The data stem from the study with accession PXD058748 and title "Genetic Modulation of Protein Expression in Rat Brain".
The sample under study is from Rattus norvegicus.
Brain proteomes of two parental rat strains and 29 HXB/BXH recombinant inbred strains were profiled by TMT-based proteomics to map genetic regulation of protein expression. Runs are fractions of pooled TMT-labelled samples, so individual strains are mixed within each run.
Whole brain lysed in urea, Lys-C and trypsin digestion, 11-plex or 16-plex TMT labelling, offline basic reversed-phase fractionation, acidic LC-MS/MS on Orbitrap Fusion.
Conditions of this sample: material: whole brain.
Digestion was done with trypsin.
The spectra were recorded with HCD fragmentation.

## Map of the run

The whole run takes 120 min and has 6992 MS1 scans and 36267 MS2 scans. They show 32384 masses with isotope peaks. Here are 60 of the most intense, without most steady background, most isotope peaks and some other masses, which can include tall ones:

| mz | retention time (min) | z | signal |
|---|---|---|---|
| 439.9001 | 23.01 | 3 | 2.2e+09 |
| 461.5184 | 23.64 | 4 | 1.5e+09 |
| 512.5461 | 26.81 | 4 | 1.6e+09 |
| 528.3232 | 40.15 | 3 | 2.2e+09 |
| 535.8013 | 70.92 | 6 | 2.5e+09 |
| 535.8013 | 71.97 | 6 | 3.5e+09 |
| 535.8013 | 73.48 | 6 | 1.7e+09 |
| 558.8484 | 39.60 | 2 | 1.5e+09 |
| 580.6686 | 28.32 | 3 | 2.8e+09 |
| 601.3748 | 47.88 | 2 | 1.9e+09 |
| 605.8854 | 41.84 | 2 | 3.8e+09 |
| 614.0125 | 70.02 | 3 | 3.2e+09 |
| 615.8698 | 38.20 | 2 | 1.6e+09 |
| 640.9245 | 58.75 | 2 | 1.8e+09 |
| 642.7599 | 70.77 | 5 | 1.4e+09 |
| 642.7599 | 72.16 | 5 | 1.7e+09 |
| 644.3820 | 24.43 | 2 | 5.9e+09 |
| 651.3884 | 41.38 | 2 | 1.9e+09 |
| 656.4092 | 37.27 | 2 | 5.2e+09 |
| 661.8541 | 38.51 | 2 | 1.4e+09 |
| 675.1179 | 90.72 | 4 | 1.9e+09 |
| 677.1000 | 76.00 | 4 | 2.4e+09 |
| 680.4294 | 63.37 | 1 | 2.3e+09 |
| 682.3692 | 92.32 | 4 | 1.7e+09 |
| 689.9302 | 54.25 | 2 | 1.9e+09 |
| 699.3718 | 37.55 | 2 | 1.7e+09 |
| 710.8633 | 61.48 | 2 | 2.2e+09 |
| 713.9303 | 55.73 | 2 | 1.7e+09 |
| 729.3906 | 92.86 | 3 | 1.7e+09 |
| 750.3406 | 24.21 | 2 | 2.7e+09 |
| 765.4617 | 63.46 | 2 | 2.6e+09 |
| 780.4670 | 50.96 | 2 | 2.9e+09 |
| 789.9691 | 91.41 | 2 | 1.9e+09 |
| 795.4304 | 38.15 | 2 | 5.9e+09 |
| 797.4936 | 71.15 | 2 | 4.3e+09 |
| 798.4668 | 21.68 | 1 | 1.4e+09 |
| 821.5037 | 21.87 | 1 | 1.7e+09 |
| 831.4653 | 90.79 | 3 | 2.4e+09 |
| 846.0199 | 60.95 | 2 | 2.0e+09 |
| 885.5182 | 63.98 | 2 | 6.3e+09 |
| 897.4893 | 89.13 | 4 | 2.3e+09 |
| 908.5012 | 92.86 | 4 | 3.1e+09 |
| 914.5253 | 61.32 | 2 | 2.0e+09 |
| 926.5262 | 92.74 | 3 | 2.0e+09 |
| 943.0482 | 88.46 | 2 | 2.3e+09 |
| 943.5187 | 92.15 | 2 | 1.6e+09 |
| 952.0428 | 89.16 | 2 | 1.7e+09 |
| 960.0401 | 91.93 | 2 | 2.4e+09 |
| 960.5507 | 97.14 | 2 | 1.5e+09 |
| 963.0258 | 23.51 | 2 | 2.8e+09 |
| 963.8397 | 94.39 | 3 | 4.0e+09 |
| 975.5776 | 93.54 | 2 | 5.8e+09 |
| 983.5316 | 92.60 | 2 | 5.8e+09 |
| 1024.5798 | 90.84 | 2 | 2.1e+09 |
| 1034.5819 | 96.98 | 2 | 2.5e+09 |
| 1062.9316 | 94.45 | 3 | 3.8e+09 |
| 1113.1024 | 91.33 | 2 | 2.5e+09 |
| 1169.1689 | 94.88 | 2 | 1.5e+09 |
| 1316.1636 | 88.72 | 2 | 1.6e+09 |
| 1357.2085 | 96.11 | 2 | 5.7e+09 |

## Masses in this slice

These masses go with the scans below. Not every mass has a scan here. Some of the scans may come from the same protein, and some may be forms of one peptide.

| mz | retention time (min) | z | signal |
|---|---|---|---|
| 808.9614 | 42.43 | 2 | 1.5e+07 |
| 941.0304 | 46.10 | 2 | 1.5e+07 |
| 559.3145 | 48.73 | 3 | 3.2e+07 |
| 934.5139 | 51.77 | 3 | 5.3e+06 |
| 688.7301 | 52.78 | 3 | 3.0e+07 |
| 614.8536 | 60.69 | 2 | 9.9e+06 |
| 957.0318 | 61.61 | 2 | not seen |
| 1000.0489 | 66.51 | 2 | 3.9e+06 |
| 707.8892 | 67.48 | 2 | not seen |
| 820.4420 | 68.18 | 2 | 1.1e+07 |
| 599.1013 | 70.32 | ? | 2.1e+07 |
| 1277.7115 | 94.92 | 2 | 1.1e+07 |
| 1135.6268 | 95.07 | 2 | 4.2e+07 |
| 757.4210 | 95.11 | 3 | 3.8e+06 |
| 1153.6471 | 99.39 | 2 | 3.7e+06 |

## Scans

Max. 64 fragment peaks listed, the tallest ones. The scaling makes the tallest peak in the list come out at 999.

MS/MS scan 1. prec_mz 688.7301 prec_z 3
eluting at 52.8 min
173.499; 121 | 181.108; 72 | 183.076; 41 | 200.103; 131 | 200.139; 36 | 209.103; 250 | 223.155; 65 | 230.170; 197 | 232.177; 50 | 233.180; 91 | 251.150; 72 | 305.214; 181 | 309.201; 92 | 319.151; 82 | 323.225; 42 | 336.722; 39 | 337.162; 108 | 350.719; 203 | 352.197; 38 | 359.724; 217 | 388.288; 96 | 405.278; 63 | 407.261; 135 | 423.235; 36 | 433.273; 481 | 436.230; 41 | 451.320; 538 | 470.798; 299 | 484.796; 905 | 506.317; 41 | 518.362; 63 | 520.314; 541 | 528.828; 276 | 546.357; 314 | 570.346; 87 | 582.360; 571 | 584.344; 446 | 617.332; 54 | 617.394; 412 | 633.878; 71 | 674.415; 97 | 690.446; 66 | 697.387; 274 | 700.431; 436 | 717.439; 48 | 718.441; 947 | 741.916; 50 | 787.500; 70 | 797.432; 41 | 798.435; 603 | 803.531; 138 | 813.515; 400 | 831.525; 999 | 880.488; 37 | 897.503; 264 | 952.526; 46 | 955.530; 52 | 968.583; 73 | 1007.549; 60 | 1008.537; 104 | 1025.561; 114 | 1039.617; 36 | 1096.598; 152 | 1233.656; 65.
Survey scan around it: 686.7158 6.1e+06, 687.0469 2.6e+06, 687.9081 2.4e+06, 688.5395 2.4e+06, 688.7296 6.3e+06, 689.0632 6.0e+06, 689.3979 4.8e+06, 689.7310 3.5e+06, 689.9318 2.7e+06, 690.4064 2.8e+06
Sequence: [+304.2071]-QIATLHAQVTDMK[+304.2071]
Match probability: 99%
Could also be: none
Peak labels: 181.11 int HA-CO; 200.10 int AQ; 209.10 int HA; 223.16 int LH-CO; 251.15 int LH; 305.21 cleaved tag; 337.16 int HAQ; 352.20 int TLH; 405.28 a1; 423.24 int ATLH; 433.27 b1; 436.23 int HAQV; 451.32 y1; 484.80 b6^2; 518.36 a2; 520.31 b7^2; 546.36 b2; 582.36 y2; 584.34 b8^2; 617.33 y8^2; 617.39 b3; 633.88 b9^2; 690.45 a4; 697.39 y3; 700.43 b4-H2O; 718.44 b4; 741.92 b11^2; 798.44 y4; 803.53 a5; 813.52 b5-H2O; 831.53 b5; 897.50 y5; 968.58 b6; 1007.55 y6-H2O; 1008.54 y6-NH3; 1025.56 y6; 1039.62 b7; 1096.60 y7; 1233.66 y8

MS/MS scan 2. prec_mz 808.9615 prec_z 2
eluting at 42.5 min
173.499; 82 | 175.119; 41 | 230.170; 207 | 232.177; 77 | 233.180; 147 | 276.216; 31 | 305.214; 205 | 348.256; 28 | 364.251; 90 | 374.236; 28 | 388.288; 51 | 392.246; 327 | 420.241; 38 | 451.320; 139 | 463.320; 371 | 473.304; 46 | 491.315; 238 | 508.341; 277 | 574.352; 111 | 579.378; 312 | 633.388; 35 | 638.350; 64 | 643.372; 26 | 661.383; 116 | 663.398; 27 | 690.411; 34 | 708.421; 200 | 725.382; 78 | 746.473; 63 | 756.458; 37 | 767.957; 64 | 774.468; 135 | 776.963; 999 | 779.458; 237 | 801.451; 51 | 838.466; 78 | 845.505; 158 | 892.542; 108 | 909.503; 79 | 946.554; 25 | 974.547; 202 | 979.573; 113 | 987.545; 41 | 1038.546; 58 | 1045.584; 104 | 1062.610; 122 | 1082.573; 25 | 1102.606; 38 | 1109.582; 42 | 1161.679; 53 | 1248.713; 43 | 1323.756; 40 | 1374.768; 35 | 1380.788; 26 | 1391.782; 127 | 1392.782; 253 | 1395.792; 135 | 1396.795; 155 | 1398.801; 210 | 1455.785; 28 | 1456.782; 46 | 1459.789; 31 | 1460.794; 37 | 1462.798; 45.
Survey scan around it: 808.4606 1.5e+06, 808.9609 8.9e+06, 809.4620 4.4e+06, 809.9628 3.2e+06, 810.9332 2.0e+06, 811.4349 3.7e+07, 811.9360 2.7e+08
Sequence: [+304.2071]-SVM[+15.9949]SLAEAGK[+304.2071]
Match probability: 99%
Could also be: none
Peak labels: 305.21 cleaved tag; 364.25 a1; 392.25 b1; 451.32 y1; 463.32 a2; 473.30 b2-H2O; 491.32 b2; 508.34 y2; 574.35 b3-CH4SO; 579.38 y3; 638.35 b3; 661.38 b4-CH4SO; 690.41 y4-H2O; 708.42 y4; 725.38 b4; 774.47 b5-CH4SO; 776.96 p-CH4SO^2; 779.46 y5; 838.47 b5; 845.51 b6-CH4SO; 892.54 y6; 909.50 b6; 974.55 b7-CH4SO; 979.57 y7; 1038.55 b7; 1045.58 b8-CH4SO; 1062.61 y8-CH4SO; 1102.61 b9-CH4SO; 1109.58 b8; 1161.68 y9-CH4SO

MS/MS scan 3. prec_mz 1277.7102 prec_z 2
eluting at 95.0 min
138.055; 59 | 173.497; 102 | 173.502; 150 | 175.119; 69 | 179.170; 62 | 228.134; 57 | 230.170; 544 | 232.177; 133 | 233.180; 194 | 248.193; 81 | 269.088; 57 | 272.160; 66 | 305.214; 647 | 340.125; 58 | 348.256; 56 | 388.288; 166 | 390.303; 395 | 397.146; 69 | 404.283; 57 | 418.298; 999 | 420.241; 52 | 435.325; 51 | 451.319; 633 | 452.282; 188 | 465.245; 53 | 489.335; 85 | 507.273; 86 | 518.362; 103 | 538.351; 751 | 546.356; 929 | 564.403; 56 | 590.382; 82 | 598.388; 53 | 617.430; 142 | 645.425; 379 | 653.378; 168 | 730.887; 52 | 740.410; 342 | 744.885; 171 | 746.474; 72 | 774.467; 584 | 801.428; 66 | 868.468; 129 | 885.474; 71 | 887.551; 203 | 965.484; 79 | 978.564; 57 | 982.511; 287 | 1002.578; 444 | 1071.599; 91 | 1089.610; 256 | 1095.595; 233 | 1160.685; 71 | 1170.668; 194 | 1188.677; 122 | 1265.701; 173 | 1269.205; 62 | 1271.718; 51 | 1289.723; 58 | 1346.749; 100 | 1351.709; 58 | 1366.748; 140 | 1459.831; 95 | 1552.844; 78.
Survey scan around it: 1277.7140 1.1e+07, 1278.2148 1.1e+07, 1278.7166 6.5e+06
Sequence: [+304.2071]-LQVELDSVTGLLNQSDSK[+304.2071]
Match probability: 99%
Could also be: none
Peak labels: 228.13 int QV; 272.16 int TGL; 305.21 cleaved tag; 390.30 a1; 418.30 b1; 451.32 y1; 518.36 a2; 538.35 y2; 546.36 b2; 617.43 a3; 645.43 b3; 653.38 y3; 740.41 y4; 746.47 a4; 774.47 b4; 868.47 y5; 887.55 b5; 965.48 y6-NH3; 982.51 y6; 1002.58 b6; 1071.60 b7-H2O; 1089.61 b7; 1095.60 y7; 1160.69 a8; 1170.67 b8-H2O; 1188.68 b8; 1265.70 y9; 1269.21 p-NH3^2; 1271.72 b9-H2O; 1289.72 b9; 1346.75 b10; 1366.75 y10; 1459.83 b11; 1552.84 y12

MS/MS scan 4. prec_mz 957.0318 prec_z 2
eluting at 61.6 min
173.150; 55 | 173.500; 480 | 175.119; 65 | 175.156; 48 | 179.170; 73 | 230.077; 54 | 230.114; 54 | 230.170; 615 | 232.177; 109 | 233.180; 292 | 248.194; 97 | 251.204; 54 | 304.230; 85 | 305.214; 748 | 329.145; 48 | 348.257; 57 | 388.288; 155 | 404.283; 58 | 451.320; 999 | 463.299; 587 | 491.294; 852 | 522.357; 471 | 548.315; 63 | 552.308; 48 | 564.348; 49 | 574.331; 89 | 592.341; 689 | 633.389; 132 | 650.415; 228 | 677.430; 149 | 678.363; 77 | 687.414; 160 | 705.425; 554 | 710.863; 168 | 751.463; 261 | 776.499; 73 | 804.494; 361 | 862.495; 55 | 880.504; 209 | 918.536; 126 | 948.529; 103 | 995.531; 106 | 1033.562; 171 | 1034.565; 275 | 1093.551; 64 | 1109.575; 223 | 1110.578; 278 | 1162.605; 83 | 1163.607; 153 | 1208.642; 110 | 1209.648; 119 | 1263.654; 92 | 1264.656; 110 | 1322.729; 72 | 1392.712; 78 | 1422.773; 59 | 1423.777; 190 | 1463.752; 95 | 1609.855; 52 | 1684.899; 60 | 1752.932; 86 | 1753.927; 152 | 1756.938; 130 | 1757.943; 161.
Sequence: [+304.2071]-WTLVNDETQAK[+304.2071]
Match probability: 99%
Could also be: none
Peak labels: 230.08 int ND; 230.11 int TQ; 305.21 cleaved tag; 329.15 int VND; 451.32 y1; 463.30 a1; 491.29 b1; 522.36 y2; 564.35 a2; 574.33 b2-H2O; 592.34 b2; 633.39 y3-NH3; 650.42 y3; 677.43 a3; 687.41 b3-H2O; 705.43 b3; 751.46 y4; 776.50 a4; 804.49 b4; 862.50 y5-H2O; 880.50 y5; 918.54 b5; 948.53 p-NH3^2; 995.53 y6; 1033.56 b6; 1109.58 y7; 1110.58 y7 M+1; 1162.61 b7; 1208.64 y8; 1209.65 y8 M+1; 1263.65 b8; 1264.66 b8 M+1; 1422.77 y10

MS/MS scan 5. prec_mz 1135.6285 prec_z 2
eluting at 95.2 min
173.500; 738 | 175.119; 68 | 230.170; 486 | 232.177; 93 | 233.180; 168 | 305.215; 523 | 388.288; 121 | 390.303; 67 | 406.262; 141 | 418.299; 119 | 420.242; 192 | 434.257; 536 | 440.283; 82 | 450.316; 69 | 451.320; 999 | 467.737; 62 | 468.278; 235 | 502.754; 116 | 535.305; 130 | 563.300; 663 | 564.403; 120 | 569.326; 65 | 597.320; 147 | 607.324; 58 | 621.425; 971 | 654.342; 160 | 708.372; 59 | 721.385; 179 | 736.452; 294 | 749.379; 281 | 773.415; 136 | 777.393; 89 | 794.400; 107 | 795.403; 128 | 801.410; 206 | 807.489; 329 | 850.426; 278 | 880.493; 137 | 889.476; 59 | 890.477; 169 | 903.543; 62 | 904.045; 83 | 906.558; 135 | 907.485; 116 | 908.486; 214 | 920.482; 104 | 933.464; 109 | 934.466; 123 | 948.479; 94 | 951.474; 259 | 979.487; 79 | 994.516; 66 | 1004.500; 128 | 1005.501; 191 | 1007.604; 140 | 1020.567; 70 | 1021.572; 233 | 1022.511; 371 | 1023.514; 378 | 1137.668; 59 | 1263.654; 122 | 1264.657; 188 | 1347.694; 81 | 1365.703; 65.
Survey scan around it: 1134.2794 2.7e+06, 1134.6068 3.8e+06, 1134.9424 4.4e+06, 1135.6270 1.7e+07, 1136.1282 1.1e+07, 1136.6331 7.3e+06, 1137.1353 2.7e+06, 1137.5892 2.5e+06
Sequence: [+304.2071]-EEWTTAIQTVADGLK[+304.2071]
Match probability: 99%
Could also be: none
Peak labels: 305.22 cleaved tag; 406.26 a1; 434.26 b1; 451.32 y1; 535.31 a2; 563.30 b2; 564.40 y2; 621.43 y3; 721.39 a3; 736.45 y4; 749.38 b3; 807.49 y5; 850.43 b4; 906.56 y6; 933.46 b5-H2O; 934.47 b5-H2O M+1; 951.47 b5; 994.52 a6; 1004.50 b6-H2O; 1007.60 y7; 1022.51 b6; 1023.51 b6 M+1; 1263.65 b8; 1264.66 b8 M+1

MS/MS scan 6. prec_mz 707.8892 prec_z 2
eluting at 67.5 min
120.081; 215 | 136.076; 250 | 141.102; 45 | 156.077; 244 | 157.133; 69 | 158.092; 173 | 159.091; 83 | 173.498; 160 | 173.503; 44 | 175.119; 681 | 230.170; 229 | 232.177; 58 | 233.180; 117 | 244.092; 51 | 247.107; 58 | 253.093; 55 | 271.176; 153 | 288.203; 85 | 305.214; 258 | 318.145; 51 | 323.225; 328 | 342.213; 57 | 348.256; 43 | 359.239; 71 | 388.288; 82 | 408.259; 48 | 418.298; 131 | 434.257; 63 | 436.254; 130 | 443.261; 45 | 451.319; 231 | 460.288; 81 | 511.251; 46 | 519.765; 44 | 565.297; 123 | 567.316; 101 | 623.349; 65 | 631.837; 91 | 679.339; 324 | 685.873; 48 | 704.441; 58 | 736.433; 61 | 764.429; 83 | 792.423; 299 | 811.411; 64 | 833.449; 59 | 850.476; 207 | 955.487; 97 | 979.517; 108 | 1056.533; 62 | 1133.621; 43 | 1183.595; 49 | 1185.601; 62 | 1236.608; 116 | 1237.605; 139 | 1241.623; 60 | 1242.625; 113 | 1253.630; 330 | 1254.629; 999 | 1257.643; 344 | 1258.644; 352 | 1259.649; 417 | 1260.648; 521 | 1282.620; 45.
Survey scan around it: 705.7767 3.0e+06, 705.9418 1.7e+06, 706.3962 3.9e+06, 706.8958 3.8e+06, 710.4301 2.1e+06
Sequence: [+304.2071]-MENLYTALR
Match probability: 99%
Could also be: none
Peak labels: 136.08 Imm-Y; 158.09 y1-NH3; 175.12 y1; 271.18 y2-NH3; 288.20 y2; 305.21 cleaved tag; 342.21 y3-NH3; 359.24 y3; 408.26 a1; 436.25 b1; 443.26 y4-NH3; 460.29 y4; 565.30 b2; 623.35 y5; 679.34 b3; 736.43 y6; 764.43 a4; 792.42 b4; 833.45 y7-NH3; 850.48 y7; 955.49 b5; 979.52 y8; 1056.53 b6

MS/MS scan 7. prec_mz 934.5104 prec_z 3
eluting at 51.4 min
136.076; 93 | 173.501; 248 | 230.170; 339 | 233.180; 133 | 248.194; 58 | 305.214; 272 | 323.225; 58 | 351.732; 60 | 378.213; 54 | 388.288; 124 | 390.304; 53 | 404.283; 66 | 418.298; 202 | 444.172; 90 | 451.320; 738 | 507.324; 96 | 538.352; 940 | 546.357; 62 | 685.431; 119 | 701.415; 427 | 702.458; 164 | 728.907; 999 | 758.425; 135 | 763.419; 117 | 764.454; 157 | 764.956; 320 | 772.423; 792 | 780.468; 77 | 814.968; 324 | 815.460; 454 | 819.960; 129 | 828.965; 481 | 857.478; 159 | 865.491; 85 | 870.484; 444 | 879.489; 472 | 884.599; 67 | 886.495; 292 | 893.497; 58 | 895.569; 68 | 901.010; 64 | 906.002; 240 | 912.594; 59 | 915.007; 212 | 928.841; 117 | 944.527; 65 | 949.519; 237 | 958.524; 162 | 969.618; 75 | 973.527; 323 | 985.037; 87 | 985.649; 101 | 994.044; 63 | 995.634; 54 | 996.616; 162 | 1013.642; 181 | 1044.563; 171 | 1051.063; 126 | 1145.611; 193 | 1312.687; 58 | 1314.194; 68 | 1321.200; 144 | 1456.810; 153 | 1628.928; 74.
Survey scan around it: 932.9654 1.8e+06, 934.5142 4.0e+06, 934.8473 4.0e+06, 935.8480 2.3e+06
Sequence: [+304.2071]-LQRPLTPGSSDSLTASANYSK[+304.2071]
Match probability: 99%
Could also be: none
Peak labels: 136.08 Imm-Y; 305.21 cleaved tag; 351.73 b3^2; 390.30 a1; 418.30 b1; 444.17 int PGSSD; 451.32 y1; 507.32 b6^2; 538.35 y2; 546.36 b2; 685.43 b3-NH3; 701.42 y3; 702.46 b3; 728.91 b11^2; 763.42 b12-H2O^2; 772.42 b12^2; 815.46 y4; 819.96 b13-H2O^2; 828.97 b13^2; 870.48 b14-H2O^2; 879.49 b14^2; 884.60 a5; 886.50 y5; 895.57 b5-NH3; 906.00 b15-H2O^2; 912.59 b5; 915.01 b15^2; 928.84 p-NH3^3; 949.52 b16-H2O^2; 958.52 b16^2; 973.53 y6; 985.04 b17-H2O^2; 985.65 a6; 994.04 b17^2; 995.63 b6-H2O; 996.62 b6-NH3; 1013.64 b6; 1044.56 y7; 1051.06 b18^2; 1145.61 y8; 1456.81 b11

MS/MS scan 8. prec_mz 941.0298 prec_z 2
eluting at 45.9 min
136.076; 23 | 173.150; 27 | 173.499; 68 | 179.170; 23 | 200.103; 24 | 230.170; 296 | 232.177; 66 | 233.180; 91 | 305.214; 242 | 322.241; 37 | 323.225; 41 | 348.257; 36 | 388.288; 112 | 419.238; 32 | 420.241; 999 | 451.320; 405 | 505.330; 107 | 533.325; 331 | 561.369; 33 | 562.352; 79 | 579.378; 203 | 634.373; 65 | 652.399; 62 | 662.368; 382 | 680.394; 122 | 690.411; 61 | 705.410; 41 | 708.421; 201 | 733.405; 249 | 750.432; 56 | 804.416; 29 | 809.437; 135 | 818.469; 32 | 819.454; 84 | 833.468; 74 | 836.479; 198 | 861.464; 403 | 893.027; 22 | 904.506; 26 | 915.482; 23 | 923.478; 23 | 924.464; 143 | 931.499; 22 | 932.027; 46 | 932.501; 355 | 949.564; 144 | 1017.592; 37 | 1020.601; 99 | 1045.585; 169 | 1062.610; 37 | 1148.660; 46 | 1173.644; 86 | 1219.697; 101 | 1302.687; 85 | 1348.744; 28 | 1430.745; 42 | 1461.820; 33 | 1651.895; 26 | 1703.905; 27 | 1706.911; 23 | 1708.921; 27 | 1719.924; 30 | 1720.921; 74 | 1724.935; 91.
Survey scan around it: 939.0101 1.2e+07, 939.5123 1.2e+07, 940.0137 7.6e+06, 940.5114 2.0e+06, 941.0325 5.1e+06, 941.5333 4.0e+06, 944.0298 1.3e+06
Sequence: [+304.2071]-DIEAQALQEQK[+304.2071]
Match probability: 99%
Could also be: none
Peak labels: 200.10 int AQ; 305.21 cleaved tag; 420.24 b1; 451.32 y1; 505.33 a2; 533.33 b2; 561.37 y2-H2O; 562.35 y2-NH3; 579.38 y2; 634.37 a3; 662.37 b3; 690.41 y3-H2O; 705.41 a4; 708.42 y3; 733.41 b4; 818.47 y4-H2O; 819.45 y4-NH3; 833.47 a5; 836.48 y4; 861.46 b5; 904.51 a6; 915.48 b6-NH3; 932.03 p-H2O^2; 932.50 b6; 949.56 y5; 1017.59 a7; 1020.60 y6; 1045.59 b7; 1148.66 y7; 1173.64 b8; 1219.70 y8; 1302.69 b9; 1348.74 y9; 1430.75 b10; 1461.82 y10

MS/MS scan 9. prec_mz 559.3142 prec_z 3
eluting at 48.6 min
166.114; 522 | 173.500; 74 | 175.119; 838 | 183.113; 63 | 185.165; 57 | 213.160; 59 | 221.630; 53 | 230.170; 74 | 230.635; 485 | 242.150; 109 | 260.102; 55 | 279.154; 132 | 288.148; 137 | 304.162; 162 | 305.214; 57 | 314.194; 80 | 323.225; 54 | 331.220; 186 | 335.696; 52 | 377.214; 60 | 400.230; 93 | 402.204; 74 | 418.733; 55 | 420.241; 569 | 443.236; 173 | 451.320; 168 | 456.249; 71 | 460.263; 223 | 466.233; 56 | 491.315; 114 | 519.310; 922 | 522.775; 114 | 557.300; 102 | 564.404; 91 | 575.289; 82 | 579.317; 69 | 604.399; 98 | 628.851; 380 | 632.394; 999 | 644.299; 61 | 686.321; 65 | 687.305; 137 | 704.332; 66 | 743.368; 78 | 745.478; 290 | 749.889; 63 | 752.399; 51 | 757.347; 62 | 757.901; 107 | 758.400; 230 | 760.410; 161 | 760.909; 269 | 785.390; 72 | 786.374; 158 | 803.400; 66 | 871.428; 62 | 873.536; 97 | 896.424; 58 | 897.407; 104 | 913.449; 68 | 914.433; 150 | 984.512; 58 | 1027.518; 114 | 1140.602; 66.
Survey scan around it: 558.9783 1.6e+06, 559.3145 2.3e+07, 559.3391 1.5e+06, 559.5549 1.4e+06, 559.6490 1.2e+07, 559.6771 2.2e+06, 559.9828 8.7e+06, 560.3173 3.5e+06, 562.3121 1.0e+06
Sequence: [+304.2071]-DVLLQVEDERR
Match probability: 99%
Could also be: none
Peak labels: 166.11 y2^2; 175.12 y1; 185.17 int VL-CO; 213.16 int VL; 221.63 y3-H2O^2; 230.64 y3^2; 242.15 int LQ; 288.15 y4^2; 305.21 cleaved tag; 314.19 y2-NH3; 331.22 y2; 402.20 y6^2; 420.24 b1; 443.24 y3-NH3; 460.26 y3; 466.23 y7^2; 491.32 a2; 519.31 b2; 522.78 y8^2; 575.29 y4; 579.32 y9^2; 604.40 a3; 628.85 y10^2; 632.39 b3; 686.32 y5-H2O; 687.31 y5-NH3; 704.33 y5; 745.48 b4; 785.39 y6-H2O; 786.37 y6-NH3; 803.40 y6; 873.54 b5; 913.45 y7-H2O; 914.43 y7-NH3; 1027.52 y8-NH3; 1140.60 y9-NH3

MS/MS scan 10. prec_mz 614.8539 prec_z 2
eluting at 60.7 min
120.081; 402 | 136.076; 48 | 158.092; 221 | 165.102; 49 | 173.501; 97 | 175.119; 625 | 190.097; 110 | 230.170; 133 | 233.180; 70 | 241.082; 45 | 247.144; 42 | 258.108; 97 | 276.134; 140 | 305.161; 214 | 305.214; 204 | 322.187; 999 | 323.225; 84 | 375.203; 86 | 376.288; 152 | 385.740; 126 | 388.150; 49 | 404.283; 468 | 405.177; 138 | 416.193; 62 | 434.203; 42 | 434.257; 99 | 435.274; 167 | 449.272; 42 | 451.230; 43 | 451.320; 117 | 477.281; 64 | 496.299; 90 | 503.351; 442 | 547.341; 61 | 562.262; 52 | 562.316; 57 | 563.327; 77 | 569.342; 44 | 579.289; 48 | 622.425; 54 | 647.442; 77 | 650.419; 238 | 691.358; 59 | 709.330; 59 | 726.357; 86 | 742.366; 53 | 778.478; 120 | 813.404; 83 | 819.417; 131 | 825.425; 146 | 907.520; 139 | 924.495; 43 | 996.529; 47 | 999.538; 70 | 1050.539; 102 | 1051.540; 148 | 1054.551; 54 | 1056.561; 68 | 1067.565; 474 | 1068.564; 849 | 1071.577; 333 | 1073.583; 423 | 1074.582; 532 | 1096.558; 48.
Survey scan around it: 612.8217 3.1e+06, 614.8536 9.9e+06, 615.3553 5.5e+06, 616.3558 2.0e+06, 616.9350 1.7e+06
Sequence: [+304.2071]-VVFQEFR
Match probability: 99%
Could also be: none
Peak labels: 120.08 Imm-F; 158.09 y1-NH3; 175.12 y1; 247.14 int VF; 258.11 int QE; 276.13 int FQ; 305.16 y2-NH3; 305.21 cleaved tag; 322.19 y2; 375.20 int VFQ; 376.29 a1; 404.28 b1; 405.18 int FQE; 434.20 y3-NH3; 451.23 y3; 503.35 b2; 562.26 y4-NH3; 579.29 y4; 622.43 a3; 650.42 b3; 709.33 y5-NH3; 726.36 y5; 778.48 b4; 825.43 y6; 907.52 b5

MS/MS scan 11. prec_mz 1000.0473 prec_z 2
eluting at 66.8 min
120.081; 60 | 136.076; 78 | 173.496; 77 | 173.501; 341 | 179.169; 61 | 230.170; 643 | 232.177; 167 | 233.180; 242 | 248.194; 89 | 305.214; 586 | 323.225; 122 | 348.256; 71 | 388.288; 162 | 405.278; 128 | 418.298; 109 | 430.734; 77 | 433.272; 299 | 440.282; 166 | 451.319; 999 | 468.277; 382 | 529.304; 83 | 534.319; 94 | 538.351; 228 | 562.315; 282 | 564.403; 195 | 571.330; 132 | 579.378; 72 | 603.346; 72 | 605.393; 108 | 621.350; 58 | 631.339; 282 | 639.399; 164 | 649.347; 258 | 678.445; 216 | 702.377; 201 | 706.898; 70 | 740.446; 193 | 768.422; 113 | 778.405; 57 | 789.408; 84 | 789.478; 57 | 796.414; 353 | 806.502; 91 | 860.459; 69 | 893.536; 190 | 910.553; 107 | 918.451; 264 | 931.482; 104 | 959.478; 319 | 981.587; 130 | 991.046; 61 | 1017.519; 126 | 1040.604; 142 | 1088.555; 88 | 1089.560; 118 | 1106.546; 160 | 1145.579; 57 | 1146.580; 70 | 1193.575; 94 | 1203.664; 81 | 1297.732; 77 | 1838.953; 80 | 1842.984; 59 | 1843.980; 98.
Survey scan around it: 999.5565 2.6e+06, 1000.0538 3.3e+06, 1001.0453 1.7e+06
Sequence: [+304.2071]-QESFYFSQNIK[+304.2071]
Match probability: 90%
Could also be: none
Peak labels: 120.08 Imm-F; 136.08 Imm-Y; 305.21 cleaved tag; 405.28 a1; 433.27 b1; 451.32 y1; 534.32 a2; 562.32 b2; 564.40 y2; 621.35 a3; 631.34 b3-H2O; 649.35 b3; 678.45 y3; 768.42 a4; 778.41 b4-H2O; 789.48 y4-NH3; 796.41 b4; 806.50 y4; 893.54 y5; 931.48 a5; 959.48 b5; 1040.60 y6; 1106.55 b6; 1193.58 b7; 1203.66 y7

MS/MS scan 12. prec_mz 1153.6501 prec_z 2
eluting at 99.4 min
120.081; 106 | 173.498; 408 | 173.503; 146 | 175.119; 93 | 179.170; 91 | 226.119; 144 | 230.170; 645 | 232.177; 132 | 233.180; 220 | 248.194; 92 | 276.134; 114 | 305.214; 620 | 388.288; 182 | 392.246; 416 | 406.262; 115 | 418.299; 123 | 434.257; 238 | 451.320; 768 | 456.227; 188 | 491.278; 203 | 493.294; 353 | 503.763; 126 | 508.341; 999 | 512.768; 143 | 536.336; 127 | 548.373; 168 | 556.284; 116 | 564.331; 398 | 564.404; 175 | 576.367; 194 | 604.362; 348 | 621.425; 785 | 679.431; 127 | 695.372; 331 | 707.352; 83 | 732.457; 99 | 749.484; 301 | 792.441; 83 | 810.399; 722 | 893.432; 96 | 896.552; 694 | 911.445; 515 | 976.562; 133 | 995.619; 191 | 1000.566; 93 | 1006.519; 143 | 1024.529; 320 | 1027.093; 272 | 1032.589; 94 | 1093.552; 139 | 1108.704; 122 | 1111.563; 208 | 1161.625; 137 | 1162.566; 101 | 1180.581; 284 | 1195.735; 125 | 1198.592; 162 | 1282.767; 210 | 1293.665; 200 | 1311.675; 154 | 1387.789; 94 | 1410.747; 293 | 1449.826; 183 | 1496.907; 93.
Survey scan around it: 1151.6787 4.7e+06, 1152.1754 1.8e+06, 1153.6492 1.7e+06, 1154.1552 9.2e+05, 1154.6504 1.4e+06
Sequence: [+304.2071]-STAMDTLSSLVFQLGK[+304.2071]
Match probability: 99%
Could also be: none
Peak labels: 120.08 Imm-F; 276.13 int FQ; 305.21 cleaved tag; 392.25 b1; 451.32 y1; 493.29 b2; 508.34 y2; 536.34 a3; 564.33 b3; 621.43 y3; 695.37 b4; 732.46 y4-NH3; 749.48 y4; 810.40 b5; 893.43 b6-H2O; 896.55 y5; 911.45 b6; 995.62 y6; 1006.52 b7-H2O; 1024.53 b7; 1093.55 b8-H2O; 1108.70 y7; 1111.56 b8; 1180.58 b9-H2O; 1195.74 y8; 1198.59 b9; 1282.77 y9; 1293.67 b10-H2O; 1311.68 b10; 1410.75 b11; 1496.91 y11

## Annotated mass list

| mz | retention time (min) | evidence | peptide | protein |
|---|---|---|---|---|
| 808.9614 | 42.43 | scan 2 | [+304.2071]-SVM[+15.9949]SLAEAGK[+304.2071] | Calb2 |
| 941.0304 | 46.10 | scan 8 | [+304.2071]-DIEAQALQEQK[+304.2071] | Ank1 |
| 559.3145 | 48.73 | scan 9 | [+304.2071]-DVLLQVEDERR | Myh9 |
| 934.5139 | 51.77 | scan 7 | [+304.2071]-LQRPLTPGSSDSLTASANYSK[+304.2071] | Trio |
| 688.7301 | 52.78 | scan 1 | [+304.2071]-QIATLHAQVTDMK[+304.2071] | Myh9 |
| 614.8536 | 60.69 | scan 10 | [+304.2071]-VVFQEFR | Myh9 |
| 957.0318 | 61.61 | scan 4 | [+304.2071]-WTLVNDETQAK[+304.2071] | Mtor |
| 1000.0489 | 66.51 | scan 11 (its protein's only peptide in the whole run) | [+304.2071]-QESFYFSQNIK[+304.2071] | Appl2 (rests on one peptide) |
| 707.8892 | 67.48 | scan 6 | [+304.2071]-MENLYTALR | Ank1 |
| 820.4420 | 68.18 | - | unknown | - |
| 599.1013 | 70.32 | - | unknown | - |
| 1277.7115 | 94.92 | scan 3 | [+304.2071]-LQVELDSVTGLLNQSDSK[+304.2071] | Myh9 |
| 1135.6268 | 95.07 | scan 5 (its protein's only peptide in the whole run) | [+304.2071]-EEWTTAIQTVADGLK[+304.2071] | Akt1 (rests on one peptide) |
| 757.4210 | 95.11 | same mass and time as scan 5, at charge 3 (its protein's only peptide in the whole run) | [+304.2071]-EEWTTAIQTVADGLK[+304.2071] | Akt1 (rests on one peptide) |
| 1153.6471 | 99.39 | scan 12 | [+304.2071]-STAMDTLSSLVFQLGK[+304.2071] | Mtor |

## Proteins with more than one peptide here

- Scans 1, 3, 9 and 10: 4 peptides of Myosin-9 (Myh9, Q62812). These scans cover residues 712-718, 1278-1295, 1359-1371 and 1847-1857 of its 1961 residues.
- Scans 4 and 12: 2 peptides of Serine/threonine-protein kinase mTOR (Mtor, P42346). These scans cover residues 1171-1186 and 1501-1511 of its 2549 residues.
- Scans 6 and 8: 2 peptides of Ankyrin 1 (Ank1, A0A8I5ZJ94). These scans cover residues 13-23 and 1505-1513 of its 1908 residues.